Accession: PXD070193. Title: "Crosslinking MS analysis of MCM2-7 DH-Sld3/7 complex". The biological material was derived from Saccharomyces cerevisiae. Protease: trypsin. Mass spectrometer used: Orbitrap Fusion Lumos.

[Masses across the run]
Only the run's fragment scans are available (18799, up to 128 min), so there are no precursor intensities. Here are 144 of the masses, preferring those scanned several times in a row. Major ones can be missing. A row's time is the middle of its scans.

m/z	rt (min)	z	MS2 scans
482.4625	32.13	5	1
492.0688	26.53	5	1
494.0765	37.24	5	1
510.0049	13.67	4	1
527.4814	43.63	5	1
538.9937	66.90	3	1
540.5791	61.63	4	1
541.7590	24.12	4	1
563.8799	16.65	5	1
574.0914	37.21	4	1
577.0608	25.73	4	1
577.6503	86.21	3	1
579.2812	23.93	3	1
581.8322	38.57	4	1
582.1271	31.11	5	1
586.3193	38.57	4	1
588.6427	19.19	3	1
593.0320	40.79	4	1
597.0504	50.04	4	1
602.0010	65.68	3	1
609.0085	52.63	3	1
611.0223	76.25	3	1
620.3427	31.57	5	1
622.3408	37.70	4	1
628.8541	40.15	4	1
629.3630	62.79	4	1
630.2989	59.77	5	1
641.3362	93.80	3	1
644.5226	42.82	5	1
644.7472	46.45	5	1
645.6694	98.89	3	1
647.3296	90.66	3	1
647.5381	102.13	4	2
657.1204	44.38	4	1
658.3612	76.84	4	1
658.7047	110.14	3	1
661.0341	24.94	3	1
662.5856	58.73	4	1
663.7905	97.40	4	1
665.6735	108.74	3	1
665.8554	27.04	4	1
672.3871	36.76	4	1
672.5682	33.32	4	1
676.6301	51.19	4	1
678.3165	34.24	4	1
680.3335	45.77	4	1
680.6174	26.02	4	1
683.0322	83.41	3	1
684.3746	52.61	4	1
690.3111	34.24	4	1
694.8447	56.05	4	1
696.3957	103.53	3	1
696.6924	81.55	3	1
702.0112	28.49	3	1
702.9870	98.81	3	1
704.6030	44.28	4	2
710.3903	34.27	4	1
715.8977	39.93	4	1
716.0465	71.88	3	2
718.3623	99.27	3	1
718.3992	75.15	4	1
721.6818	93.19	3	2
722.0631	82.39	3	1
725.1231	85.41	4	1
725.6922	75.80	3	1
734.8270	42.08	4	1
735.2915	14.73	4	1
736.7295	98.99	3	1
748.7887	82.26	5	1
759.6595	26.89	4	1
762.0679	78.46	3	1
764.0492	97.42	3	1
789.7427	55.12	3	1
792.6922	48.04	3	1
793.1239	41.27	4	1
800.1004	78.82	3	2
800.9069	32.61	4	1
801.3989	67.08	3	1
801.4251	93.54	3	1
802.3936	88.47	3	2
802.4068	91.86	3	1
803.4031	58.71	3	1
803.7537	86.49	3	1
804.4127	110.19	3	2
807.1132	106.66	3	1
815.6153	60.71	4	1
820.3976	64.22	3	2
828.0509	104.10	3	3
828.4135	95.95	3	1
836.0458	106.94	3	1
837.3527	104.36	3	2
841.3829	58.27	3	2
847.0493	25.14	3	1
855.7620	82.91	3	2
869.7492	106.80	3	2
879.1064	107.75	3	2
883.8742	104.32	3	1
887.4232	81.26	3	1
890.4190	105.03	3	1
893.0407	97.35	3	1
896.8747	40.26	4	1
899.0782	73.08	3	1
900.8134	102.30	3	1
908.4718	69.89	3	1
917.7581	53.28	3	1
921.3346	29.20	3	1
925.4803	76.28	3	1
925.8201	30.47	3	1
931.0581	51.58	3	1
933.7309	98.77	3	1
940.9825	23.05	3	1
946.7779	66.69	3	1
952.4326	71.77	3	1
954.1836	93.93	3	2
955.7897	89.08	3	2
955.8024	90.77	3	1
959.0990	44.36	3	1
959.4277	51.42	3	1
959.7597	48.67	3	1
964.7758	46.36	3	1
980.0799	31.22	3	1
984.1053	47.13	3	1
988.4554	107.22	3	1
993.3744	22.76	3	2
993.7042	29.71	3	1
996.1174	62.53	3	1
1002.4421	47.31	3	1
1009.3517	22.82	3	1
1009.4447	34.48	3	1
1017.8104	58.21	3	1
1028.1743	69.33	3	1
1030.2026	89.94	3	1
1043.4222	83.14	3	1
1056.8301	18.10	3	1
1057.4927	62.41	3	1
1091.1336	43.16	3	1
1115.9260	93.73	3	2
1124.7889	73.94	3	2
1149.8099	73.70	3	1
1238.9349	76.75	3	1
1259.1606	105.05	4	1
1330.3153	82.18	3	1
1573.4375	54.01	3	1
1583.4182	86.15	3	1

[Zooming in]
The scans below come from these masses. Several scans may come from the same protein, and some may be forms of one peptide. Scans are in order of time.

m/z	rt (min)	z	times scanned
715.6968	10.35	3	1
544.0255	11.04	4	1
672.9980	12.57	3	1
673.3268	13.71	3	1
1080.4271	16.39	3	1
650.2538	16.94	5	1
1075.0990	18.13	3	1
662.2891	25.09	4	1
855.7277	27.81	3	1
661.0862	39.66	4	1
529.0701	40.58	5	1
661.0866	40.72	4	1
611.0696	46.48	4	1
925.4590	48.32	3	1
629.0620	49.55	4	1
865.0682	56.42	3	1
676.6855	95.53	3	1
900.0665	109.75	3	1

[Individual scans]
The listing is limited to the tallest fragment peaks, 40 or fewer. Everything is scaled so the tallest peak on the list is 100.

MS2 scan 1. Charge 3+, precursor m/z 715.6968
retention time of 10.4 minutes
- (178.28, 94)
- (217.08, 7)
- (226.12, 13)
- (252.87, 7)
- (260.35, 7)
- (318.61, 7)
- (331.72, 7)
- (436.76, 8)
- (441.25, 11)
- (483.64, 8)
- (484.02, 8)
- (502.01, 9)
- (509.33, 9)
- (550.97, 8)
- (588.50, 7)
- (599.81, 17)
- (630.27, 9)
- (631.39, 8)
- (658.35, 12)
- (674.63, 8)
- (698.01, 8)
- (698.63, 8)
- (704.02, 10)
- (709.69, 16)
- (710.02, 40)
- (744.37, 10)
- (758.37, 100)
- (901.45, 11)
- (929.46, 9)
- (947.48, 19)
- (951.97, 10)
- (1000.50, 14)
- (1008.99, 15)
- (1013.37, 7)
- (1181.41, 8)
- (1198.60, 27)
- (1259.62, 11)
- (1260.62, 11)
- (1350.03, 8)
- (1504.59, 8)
Peak labels:
758.37	y7
1000.50	y9
1198.60	y11
599.81	y11 2+
744.37	y14 2+
901.45	y17 2+
951.97	y18 2+
1008.99	y19 2+
658.35	b6
947.48	b9
1259.62	b12
226.12	b2-NH3
929.46	b9-H2O
709.69	parent-H2O 3+
710.02	parent-NH3 3+
441.25	internal-PTNK
1260.62	b12 M+1
Call: KNTSNITSTPTNKPPENSSK
Certainty: 90%

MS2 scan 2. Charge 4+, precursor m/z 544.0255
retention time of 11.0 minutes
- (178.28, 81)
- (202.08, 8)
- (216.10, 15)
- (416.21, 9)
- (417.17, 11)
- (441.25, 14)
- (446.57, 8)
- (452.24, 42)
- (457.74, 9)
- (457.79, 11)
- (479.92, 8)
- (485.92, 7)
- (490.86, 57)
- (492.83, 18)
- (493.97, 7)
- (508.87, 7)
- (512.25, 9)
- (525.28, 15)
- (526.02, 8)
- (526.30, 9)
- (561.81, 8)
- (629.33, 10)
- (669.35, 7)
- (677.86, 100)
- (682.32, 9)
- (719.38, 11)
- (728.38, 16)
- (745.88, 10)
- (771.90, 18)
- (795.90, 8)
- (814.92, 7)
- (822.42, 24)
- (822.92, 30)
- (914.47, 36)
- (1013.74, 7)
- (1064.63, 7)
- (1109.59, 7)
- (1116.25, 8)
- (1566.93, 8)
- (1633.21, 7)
Peak labels:
914.47	y8
457.74	y8 2+
629.33	y11 2+
677.86	y12 2+
452.24	y12 3+
728.38	y13 2+
485.92	y13 3+
771.90	y14 2+
822.42	y15 2+
216.10	b2
417.17	b4
669.35	y12-NH3 2+
719.38	y13-H2O 2+
512.25	b5-H2O
202.08	internal-SN
416.21	internal-TSNI
441.25	internal-PTNK
822.92	y15 2+ M+1
Call: NTSNITSTPTNKPPENSSKR
Certainty: 90%

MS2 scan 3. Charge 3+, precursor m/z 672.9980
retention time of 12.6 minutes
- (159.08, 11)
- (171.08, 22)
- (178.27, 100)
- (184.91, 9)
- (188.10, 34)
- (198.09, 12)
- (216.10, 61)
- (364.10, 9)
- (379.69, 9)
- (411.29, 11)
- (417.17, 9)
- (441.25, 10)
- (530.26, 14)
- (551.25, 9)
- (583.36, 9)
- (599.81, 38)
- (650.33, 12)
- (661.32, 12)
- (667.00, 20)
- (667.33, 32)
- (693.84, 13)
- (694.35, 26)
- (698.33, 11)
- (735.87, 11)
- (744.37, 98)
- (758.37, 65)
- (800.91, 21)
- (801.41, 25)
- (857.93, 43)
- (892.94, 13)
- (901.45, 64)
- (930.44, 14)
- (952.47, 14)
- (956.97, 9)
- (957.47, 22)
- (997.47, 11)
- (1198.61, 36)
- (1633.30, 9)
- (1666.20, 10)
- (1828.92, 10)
Against scan 1, the neutral mass is about 128.10 Da lighter. Shared peaks include scan 1's y7, y11, y11 2+, y14 2+ and y17 2+. Shifted by that mass: scan 1's b6 to 530.26 (b5 here).
Peak labels:
661.32	y6
758.37	y7
379.69	y7 2+
1198.61	y11
599.81	y11 2+
650.33	y12 2+
693.84	y13 2+
744.37	y14 2+
800.91	y15 2+
857.93	y16 2+
901.45	y17 2+
216.10	b2
417.17	b4
530.26	b5
892.94	y17-NH3 2+
198.09	b2-H2O
188.10	a2
667.00	parent-H2O 3+
667.33	parent-NH3 3+
441.25	internal-PTNK
801.41	y15 2+ M+1
Call: NTSNITSTPTNKPPENSSK
Certainty: 99%

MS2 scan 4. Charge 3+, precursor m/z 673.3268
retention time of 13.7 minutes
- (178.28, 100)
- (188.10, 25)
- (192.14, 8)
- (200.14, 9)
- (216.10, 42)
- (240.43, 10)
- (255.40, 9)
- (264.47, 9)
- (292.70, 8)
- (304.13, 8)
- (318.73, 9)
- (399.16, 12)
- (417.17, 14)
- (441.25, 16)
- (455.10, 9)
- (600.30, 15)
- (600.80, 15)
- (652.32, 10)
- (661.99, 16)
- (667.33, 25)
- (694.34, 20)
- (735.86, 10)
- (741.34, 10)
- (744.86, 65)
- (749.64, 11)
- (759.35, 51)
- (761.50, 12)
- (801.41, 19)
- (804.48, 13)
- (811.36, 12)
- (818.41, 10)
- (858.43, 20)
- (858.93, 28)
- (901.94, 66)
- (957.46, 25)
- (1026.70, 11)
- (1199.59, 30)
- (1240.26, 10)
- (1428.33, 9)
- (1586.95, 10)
Against scan 3, this peptide measures about 0.99 Da heavier. Recurring here: scan 3's b2 and b4. Moved by the same mass, divided by the ion's charge: that scan's y7 to 759.35, y11 to 1199.59, y11 2+ to 600.30, y13 2+ to 694.34, y14 2+ to 744.86.
Peak labels:
759.35	y7
1199.59	y11
600.30	y11 2+
694.34	y13 2+
744.86	y14 2+
801.41	y15 2+
858.43	y16 2+
901.94	y17 2+
216.10	b2
417.17	b4
741.34	y7-H2O
735.86	y14-H2O 2+
399.16	b4-H2O
188.10	a2
667.33	parent-H2O 3+
441.25	internal-PTNK
600.80	y11 2+ M+1
858.93	y16 2+ M+1
Call: NTSNITSTPTNKPPEN[Deamidated]SSK
Certainty: 80%
Could also be: another sequence or form (confidence 20%)

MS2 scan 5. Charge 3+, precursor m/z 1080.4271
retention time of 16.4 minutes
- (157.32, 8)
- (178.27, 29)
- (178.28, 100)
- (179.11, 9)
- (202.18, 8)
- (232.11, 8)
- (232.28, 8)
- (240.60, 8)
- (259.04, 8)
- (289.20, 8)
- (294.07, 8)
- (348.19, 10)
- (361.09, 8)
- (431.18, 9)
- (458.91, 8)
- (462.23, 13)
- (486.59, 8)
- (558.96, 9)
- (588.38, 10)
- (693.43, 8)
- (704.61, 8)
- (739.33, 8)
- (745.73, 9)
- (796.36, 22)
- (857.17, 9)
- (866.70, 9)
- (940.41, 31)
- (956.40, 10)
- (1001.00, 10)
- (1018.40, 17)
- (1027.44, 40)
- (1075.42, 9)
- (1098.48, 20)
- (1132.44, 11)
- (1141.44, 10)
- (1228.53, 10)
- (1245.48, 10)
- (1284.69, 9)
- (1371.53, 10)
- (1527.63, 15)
Peak labels:
348.19	y4
462.23	y6
739.33	y9
796.36	y10
940.41	y12
1027.44	y13
1098.48	y14
1527.63	y19
1018.40	b13
1075.42	b14
1132.44	b15
1141.44	b28-H2O 2+
Call: GGSGGSH[Oxidation]GGGSGFGGESGGSYGGGEEASGSGGGYGGGSGK
Certainty: 30%
Could also be: another sequence or form (confidence 70%)

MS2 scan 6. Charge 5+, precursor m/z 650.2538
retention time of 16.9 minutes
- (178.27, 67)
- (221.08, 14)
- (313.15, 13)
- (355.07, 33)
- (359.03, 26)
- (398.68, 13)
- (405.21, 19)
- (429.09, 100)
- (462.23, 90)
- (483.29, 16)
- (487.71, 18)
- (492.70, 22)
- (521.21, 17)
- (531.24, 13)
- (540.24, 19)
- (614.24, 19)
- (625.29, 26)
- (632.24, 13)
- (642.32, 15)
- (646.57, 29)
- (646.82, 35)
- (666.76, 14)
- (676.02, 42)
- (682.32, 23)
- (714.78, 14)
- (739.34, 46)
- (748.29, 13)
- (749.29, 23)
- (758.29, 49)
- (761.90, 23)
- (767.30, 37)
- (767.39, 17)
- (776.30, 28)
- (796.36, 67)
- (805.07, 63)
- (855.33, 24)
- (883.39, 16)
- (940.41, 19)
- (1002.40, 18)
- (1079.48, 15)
Peak labels:
405.21	y5
462.23	y6
625.29	y7
313.15	y7 2+
682.32	y8
739.34	y9
796.36	y10
398.68	y10 2+
883.39	y11
940.41	y12
776.30	y19 2+
855.33	b12
1002.40	b13
666.76	b17 2+
767.30	b20 2+
492.70	b13-H2O 2+
521.21	b14-H2O 2+
614.24	b16-H2O 2+
714.78	b19-H2O 2+
758.29	b20-H2O 2+
Call: GGSGGSHGGGSGFGGESGGSYGGGEEASGSGGGYGGGSGK + an aluminium ion in place of three protons (+23.958 Da) (site open)
Certainty: 40%
Could also be: another sequence or form (confidence 60%)

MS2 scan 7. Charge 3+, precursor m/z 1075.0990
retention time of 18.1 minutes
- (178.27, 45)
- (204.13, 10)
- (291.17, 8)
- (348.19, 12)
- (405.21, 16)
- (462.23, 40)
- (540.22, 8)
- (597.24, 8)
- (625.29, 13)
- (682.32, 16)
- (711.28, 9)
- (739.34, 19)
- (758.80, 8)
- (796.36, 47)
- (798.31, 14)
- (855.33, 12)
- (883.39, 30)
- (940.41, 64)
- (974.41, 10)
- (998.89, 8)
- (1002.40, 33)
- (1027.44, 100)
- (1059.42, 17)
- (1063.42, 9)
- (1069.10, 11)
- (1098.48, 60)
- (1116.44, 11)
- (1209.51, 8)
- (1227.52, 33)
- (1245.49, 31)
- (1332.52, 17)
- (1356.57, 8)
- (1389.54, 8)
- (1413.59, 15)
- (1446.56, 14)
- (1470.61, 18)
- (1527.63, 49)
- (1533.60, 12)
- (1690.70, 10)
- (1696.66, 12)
Peak labels:
204.13	y2
291.17	y3
348.19	y4
405.21	y5
462.23	y6
625.29	y7
682.32	y8
739.34	y9
796.36	y10
883.39	y11
940.41	y12
1027.44	y13
1098.48	y14
1227.52	y15
1356.57	y16
1413.59	y17
1470.61	y18
1527.63	y19
1690.70	y20
540.22	b7
597.24	b8
711.28	b10
798.31	b11
855.33	b12
1002.40	b13
1059.42	b14
1116.44	b15
1245.49	b16
1332.52	b17
1389.54	b18
1446.56	b19
1533.60	b20
1696.66	b21
998.89	b25 2+
1063.42	b26 2+
1209.51	y15-H2O
974.41	a13
1069.10	parent-H2O 3+
Call: GGSGGSHGGGSGFGGESGGSYGGGEEASGSGGGYGGGSGK
Certainty: 99%

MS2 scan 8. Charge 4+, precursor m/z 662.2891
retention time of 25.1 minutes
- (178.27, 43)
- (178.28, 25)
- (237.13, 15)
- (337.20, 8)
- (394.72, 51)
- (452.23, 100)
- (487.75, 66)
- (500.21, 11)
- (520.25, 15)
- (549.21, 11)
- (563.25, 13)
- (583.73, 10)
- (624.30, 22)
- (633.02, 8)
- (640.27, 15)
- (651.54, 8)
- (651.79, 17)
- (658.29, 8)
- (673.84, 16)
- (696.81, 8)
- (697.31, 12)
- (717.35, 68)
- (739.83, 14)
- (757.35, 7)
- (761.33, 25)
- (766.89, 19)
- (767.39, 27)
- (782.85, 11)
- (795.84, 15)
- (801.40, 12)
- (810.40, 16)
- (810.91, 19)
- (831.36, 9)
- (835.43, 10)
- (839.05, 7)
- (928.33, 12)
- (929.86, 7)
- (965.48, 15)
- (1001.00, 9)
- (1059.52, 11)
Peak labels:
520.25	y6
835.43	y9
1059.52	y11
624.30	y13 2+
673.84	y14 2+
717.35	y15 2+
766.89	y16 2+
810.40	y17 2+
965.48	y20 2+
1001.00	y21 2+
801.40	y17-H2O 2+
767.39	y16 2+ M+1
810.91	y17 2+ M+1
Call: MS[Phospho]GEC[Carbamidomethyl]APNVSVSVSTSHTTISGGGSR via the M+1 peak
Certainty: 90%

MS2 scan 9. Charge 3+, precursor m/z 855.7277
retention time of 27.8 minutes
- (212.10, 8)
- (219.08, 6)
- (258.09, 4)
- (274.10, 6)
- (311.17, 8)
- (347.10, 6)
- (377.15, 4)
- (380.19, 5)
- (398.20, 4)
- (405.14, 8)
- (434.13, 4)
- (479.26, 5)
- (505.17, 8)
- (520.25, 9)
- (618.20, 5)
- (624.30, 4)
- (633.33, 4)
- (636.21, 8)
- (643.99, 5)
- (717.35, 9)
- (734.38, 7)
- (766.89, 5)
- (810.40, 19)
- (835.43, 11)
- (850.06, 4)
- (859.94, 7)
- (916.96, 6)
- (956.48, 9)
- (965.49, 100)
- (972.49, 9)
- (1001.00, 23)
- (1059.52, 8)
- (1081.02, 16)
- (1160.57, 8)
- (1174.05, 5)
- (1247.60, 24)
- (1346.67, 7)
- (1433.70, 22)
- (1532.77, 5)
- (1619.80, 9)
Peak labels:
520.25	y6
633.33	y7
734.38	y8
835.43	y9
972.49	y10
1059.52	y11
1160.57	y12
1247.60	y13
624.30	y13 2+
1346.67	y14
1433.70	y15
717.35	y15 2+
1532.77	y16
766.89	y16 2+
1619.80	y17
810.40	y17 2+
859.94	y18 2+
916.96	y19 2+
965.49	y20 2+
1001.00	y21 2+
1081.02	y22 2+
1174.05	y24 2+
219.08	b2
405.14	b4
636.21	b6
956.48	y20-H2O 2+
258.09	b3-H2O
618.20	b6-H2O
377.15	a4
850.06	parent-NH3 3+
212.10	internal-PN
274.10	internal-SGE
311.17	internal-PNV
347.10	internal-GEC[Carbamidomethyl]
398.20	internal-PNVS
434.13	internal-SGEC[Carbamidomethyl]
Call: MSGEC[Carbamidomethyl]APNVSVSVSTSHTTISGGGSR
Certainty: 99%

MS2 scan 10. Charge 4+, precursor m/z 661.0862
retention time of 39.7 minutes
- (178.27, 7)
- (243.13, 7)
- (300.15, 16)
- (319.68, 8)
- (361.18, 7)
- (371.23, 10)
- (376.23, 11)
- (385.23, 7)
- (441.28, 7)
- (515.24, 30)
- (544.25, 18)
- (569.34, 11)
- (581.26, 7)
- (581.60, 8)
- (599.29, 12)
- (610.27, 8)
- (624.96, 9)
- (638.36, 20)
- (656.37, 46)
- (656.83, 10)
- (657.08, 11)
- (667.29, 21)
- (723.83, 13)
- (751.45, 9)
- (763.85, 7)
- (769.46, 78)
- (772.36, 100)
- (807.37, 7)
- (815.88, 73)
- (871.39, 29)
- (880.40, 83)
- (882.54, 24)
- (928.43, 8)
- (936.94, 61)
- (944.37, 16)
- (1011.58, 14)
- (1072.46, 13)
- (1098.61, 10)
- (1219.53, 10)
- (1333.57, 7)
Peak labels:
361.18	y3
599.29	y5
300.15	y5 2+
944.37	y8
1072.46	y9
1219.53	y10
610.27	y10 2+
1333.57	y11
667.29	y11 2+
723.83	y12 2+
772.36	y13 2+
515.24	y13 3+
815.88	y14 2+
544.25	y14 3+
880.40	y15 2+
936.94	y16 2+
624.96	y16 3+
441.28	b4
569.34	b5
656.37	b6
769.46	b7
385.23	b7 2+
882.54	b8
1011.58	b9
1098.61	b10
763.85	y13-NH3 2+
807.37	y14-NH3 2+
871.39	y15-H2O 2+
928.43	y16-NH3 2+
638.36	b6-H2O
319.68	b6-H2O 2+
751.45	b7-H2O
376.23	b7-H2O 2+
656.83	parent-NH3 4+
243.13	internal-IE
657.08	parent-NH3 4+ M+1
Call: KAQLQSIIESPLNFKDDDTHEGR
Certainty: 99%

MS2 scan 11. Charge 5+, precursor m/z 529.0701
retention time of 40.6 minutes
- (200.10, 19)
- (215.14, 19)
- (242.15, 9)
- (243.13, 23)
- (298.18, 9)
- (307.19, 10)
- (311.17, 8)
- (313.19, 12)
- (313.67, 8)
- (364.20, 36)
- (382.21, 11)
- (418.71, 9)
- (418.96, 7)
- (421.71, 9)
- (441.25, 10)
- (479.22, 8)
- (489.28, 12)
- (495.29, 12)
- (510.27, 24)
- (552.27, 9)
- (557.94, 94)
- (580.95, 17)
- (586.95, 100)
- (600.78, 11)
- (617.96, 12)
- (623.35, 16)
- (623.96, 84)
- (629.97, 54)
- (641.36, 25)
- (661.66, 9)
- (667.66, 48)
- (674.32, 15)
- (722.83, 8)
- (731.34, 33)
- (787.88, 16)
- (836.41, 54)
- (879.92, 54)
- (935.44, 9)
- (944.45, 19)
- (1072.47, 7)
Peak labels:
489.28	y4
313.67	y5 2+
364.20	y6 2+
243.13	y6 3+
421.71	y7 2+
479.22	y8 2+
1072.47	y9
600.78	y10 2+
674.32	y11 2+
731.34	y12 2+
787.88	y13 2+
836.41	y14 2+
557.94	y14 3+
879.92	y15 2+
586.95	y15 3+
944.45	y16 2+
629.97	y16 3+
667.66	y17 3+
200.10	b2
313.19	b3
441.25	b4
641.36	b6
722.83	y12-NH3 2+
935.44	y16-H2O 2+
510.27	b5-H2O
623.35	b6-H2O
242.15	internal-QL
Call: AQLQSIIESPLNFKDDDTHEGRK
Certainty: 99%

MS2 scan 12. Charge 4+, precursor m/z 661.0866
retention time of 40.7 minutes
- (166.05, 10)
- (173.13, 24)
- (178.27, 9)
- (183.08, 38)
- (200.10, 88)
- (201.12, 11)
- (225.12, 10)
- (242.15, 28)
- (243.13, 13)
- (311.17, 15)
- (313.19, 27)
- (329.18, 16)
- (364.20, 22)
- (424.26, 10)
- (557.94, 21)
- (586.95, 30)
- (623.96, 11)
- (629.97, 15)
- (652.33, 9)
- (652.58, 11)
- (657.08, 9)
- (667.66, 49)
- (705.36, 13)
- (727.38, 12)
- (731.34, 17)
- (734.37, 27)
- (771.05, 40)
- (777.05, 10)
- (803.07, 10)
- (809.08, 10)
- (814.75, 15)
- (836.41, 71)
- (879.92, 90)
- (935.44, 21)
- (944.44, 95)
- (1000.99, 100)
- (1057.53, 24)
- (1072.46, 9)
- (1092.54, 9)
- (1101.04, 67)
The same neutral mass as scan 11, in a different charge state and at about the same time. Shared peaks include scan 11's y12 2+, y14 2+, y14 3+, y15 2+, y15 3+, y16 2+, y16 3+ and y17 3+.
Peak labels:
727.38	y6
364.20	y6 2+
243.13	y6 3+
1072.46	y9
731.34	y12 2+
836.41	y14 2+
557.94	y14 3+
879.92	y15 2+
586.95	y15 3+
944.44	y16 2+
629.97	y16 3+
1000.99	y17 2+
667.66	y17 3+
1057.53	y18 2+
705.36	y18 3+
1101.04	y19 2+
734.37	y19 3+
777.05	y20 3+
814.75	y21 3+
200.10	b2
313.19	b3
935.44	y16-H2O 2+
1092.54	y19-NH3 2+
183.08	b2-NH3
173.13	internal-SI-CO
201.12	internal-SI
242.15	internal-QL
311.17	internal-LQS-H2O
329.18	internal-LQS
Call: AQLQSIIESPLNFKDDDTHEGRK
Certainty: 99%

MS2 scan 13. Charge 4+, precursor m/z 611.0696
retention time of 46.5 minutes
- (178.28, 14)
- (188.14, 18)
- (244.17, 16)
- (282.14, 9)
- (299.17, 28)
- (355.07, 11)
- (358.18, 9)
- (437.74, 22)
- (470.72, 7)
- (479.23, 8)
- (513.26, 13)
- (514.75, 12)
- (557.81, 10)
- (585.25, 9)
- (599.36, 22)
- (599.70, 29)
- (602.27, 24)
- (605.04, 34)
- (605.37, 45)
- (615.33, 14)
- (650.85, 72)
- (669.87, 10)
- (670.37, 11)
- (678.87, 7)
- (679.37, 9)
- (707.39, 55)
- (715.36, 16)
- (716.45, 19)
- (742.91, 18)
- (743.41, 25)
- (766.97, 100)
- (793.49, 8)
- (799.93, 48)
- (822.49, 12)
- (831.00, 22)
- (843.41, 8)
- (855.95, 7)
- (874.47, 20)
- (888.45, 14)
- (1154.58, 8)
Peak labels:
557.81	y10 2+
615.33	y11 2+
650.85	y12 2+
707.39	y13 2+
742.91	y14 2+
799.93	y15 2+
602.27	b5
715.36	b6
358.18	b6 2+
843.41	b7
479.23	b8 2+
514.75	b9 2+
585.25	b5-NH3
470.72	b8-NH3 2+
299.17	internal-ANL
743.41	y14 2+ M+1
Call: KQC[Carbamidomethyl]ANLQNAIADAEQRGELALK
Certainty: 90%

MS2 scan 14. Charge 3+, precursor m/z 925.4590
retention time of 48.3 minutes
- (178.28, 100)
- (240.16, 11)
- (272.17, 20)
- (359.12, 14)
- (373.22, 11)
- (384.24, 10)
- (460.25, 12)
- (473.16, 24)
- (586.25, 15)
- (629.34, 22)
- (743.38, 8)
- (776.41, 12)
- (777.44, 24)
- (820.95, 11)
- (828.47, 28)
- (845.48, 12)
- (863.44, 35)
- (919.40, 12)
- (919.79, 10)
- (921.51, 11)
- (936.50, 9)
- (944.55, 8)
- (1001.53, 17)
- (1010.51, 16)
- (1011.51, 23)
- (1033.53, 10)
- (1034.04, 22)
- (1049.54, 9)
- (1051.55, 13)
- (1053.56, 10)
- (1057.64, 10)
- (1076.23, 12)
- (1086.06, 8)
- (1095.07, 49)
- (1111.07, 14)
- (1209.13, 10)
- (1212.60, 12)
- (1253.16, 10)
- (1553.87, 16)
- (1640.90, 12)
Peak labels:
845.48	y8
944.55	y9
1057.64	y10
1553.87	y15
777.44	y15 2+
1640.90	y16
820.95	y16 2+
1051.55	y20 2+
1095.07	y21 2+
359.12	b3
473.16	b4
586.25	b5
1086.06	y21-H2O 2+
919.79	parent-NH3 3+
Call: DDQNISTC[Carbamidomethyl]SLSPDGQVLVVGRPSTTK
Certainty: 90%

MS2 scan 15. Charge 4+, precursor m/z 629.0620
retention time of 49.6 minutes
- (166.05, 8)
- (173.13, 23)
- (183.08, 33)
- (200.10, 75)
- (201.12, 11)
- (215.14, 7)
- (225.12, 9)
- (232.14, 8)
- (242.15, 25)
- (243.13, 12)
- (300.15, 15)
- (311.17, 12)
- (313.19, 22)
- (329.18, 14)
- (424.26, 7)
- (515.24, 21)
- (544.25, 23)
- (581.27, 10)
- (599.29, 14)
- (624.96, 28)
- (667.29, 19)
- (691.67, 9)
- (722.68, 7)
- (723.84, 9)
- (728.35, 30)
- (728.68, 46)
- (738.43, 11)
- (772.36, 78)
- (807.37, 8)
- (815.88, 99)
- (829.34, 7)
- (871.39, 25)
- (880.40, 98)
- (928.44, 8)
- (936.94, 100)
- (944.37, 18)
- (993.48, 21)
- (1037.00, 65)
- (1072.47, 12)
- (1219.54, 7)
Against scan 11, this peptide measures about 128.10 Da lighter. The peaks in common include scan 11's b2 and b3. Shifted by that mass, divided by the ion's charge: that scan's y6 2+ to 300.15 (y5 2+ here), y9 to 944.37 (y8 here), y12 2+ to 667.29 (y11 2+ here), y13 2+ to 723.84 (y12 2+ here), y14 2+ to 772.36 (y13 2+ here).
Peak labels:
232.14	y2
599.29	y5
300.15	y5 2+
829.34	y7
944.37	y8
1072.47	y9
1219.54	y10
667.29	y11 2+
723.84	y12 2+
772.36	y13 2+
515.24	y13 3+
815.88	y14 2+
544.25	y14 3+
880.40	y15 2+
936.94	y16 2+
624.96	y16 3+
993.48	y17 2+
1037.00	y18 2+
691.67	y18 3+
200.10	b2
313.19	b3
807.37	y14-NH3 2+
871.39	y15-H2O 2+
928.44	y16-NH3 2+
183.08	b2-NH3
173.13	internal-SI-CO
201.12	internal-SI
215.14	internal-IE-CO
225.12	internal-IE-H2O
242.15	internal-QL
243.13	internal-IE
311.17	internal-LQS-H2O
329.18	internal-LQS
Call: AQLQSIIESPLNFKDDDTHEGR
Certainty: 99%

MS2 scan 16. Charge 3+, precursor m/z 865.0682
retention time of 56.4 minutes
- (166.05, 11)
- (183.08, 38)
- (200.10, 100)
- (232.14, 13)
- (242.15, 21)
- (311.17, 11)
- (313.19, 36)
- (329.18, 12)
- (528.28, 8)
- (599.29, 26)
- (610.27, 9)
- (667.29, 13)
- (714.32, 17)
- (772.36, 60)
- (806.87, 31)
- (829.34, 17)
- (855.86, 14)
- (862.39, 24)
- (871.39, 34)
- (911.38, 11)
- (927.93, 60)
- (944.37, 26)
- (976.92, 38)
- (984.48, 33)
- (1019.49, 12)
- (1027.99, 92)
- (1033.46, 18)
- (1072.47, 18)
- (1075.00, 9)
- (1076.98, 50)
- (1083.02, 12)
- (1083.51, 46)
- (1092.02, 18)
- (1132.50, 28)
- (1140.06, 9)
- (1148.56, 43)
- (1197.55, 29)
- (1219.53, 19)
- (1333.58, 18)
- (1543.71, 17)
Against scan 15, this peptide measures about 79.96 Da heavier. Shared peaks include that scan's y2, y5, y7, y8, y9, y10, y11 2+ and y13 2+. Moved by the same mass, divided by the ion's charge: scan 15's y14 2+ to 855.86, y16 2+ to 976.92, y17 2+ to 1033.46, y18 2+ to 1076.98.
Peak labels:
232.14	y2
599.29	y5
714.32	y6
829.34	y7
944.37	y8
1072.47	y9
1219.53	y10
610.27	y10 2+
1333.58	y11
667.29	y11 2+
1543.71	y13
772.36	y13 2+
855.86	y14 2+
976.92	y16 2+
1033.46	y17 2+
1076.98	y18 2+
1197.55	y20 2+
200.10	b2
313.19	b3
528.28	b5
806.87	y14-H3PO4 2+
871.39	y15-H3PO4 2+
911.38	y15-H2O 2+
927.93	y16-H3PO4 2+
984.48	y17-H3PO4 2+
1027.99	y18-H3PO4 2+
1092.02	y19-H3PO4 2+
1132.50	y19-NH3 2+
1148.56	y20-H3PO4 2+
183.08	b2-NH3
242.15	internal-QL
311.17	internal-LQS-H2O
329.18	internal-LQS
Call: AQLQSIIES[Phospho]PLNFKDDDTHEGR
Certainty: 99%

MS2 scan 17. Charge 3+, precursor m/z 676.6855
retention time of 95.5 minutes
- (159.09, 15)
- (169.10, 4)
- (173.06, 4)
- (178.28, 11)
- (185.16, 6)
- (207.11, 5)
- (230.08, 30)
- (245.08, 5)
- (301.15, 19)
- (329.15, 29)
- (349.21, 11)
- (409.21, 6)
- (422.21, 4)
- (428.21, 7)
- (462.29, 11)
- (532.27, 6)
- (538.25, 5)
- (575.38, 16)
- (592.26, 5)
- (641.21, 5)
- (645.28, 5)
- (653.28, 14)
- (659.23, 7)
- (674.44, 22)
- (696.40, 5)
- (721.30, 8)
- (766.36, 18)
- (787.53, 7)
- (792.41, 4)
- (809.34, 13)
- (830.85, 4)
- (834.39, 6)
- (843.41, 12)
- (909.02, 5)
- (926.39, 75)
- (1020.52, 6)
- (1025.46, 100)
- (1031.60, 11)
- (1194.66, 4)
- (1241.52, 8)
Peak labels:
349.21	y3
462.29	y4
575.38	y5
674.44	y6
787.53	y7
1031.60	y9
1194.66	y10
592.26	b5
721.30	b6
834.39	b7
1241.52	b10
Call: YEEGIELYDEIVLITTK
Certainty: 99%

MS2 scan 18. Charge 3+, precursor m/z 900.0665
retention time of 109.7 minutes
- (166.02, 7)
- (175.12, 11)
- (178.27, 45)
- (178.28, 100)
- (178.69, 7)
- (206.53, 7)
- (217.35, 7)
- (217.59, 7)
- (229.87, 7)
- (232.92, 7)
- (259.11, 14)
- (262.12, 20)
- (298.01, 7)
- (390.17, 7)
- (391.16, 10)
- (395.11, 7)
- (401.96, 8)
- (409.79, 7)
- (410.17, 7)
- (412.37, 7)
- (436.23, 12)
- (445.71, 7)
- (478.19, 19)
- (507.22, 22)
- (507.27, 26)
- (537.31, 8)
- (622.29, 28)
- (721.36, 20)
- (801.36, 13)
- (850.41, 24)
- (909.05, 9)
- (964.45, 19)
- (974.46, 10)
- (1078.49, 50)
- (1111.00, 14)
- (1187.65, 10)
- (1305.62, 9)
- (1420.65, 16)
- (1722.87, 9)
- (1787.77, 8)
Peak labels:
175.12	y1
436.23	y3
507.27	y4
622.29	y5
721.36	y6
850.41	y7
964.45	y8
1078.49	y9
1305.62	y11
1420.65	y12
1111.00	y18 2+
391.16	b3
478.19	b4
259.11	b2-H2O
262.12	internal-FN
410.17	internal-FFD
507.22	internal-PFFD
801.36	internal-PFFDFF
Call: [Acetyl]-SFNSPFFDFFDNINNEVDAFNR
Certainty: 99%

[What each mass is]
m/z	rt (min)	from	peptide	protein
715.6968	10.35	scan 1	KNTSNITSTPTNKPPENSSK	SLD3
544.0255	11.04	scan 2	NTSNITSTPTNKPPENSSKR	SLD3
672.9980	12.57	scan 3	NTSNITSTPTNKPPENSSK	SLD3
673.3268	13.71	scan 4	NTSNITSTPTNKPPEN[Deamidated]SSK (uncertain)	SLD3, if the peptide is right
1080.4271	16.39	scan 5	GGSGGSH[Oxidation]GGGSGFGGESGGSYGGGEEASGSGGGYGGGSGK (only a guess)	-
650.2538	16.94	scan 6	GGSGGSHGGGSGFGGESGGSYGGGEEASGSGGGYGGGSGK plus an aluminium ion in place of three protons (+23.958 Da), site not determined (only a guess)	-
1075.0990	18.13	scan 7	GGSGGSHGGGSGFGGESGGSYGGGEEASGSGGGYGGGSGK	-
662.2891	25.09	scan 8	MS[Phospho]GEC[Carbamidomethyl]APNVSVSVSTSHTTISGGGSR via the M+1 peak	-
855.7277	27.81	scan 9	MSGEC[Carbamidomethyl]APNVSVSVSTSHTTISGGGSR	-
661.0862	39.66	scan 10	KAQLQSIIESPLNFKDDDTHEGR	SLD3
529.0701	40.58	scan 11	AQLQSIIESPLNFKDDDTHEGRK	SLD3
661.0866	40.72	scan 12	AQLQSIIESPLNFKDDDTHEGRK	SLD3
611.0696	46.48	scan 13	KQC[Carbamidomethyl]ANLQNAIADAEQRGELALK	-
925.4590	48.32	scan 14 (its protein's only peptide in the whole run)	DDQNISTC[Carbamidomethyl]SLSPDGQVLVVGRPSTTK	UTP4 (rests on one peptide)
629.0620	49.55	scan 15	AQLQSIIESPLNFKDDDTHEGR	SLD3
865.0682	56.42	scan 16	AQLQSIIES[Phospho]PLNFKDDDTHEGR	SLD3
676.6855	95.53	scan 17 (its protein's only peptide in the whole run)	YEEGIELYDEIVLITTK	CBF5 (rests on one peptide)
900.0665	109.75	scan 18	[Acetyl]-SFNSPFFDFFDNINNEVDAFNR	HSP26

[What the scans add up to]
- Scans 1, 2, 3, 10, 11, 12, 15 and 16: 6 peptides of DNA replication regulator SLD3 (SLD3, P53135). These scans cover residues 613-656 of its 668 residues. Scan 4 may belong here too.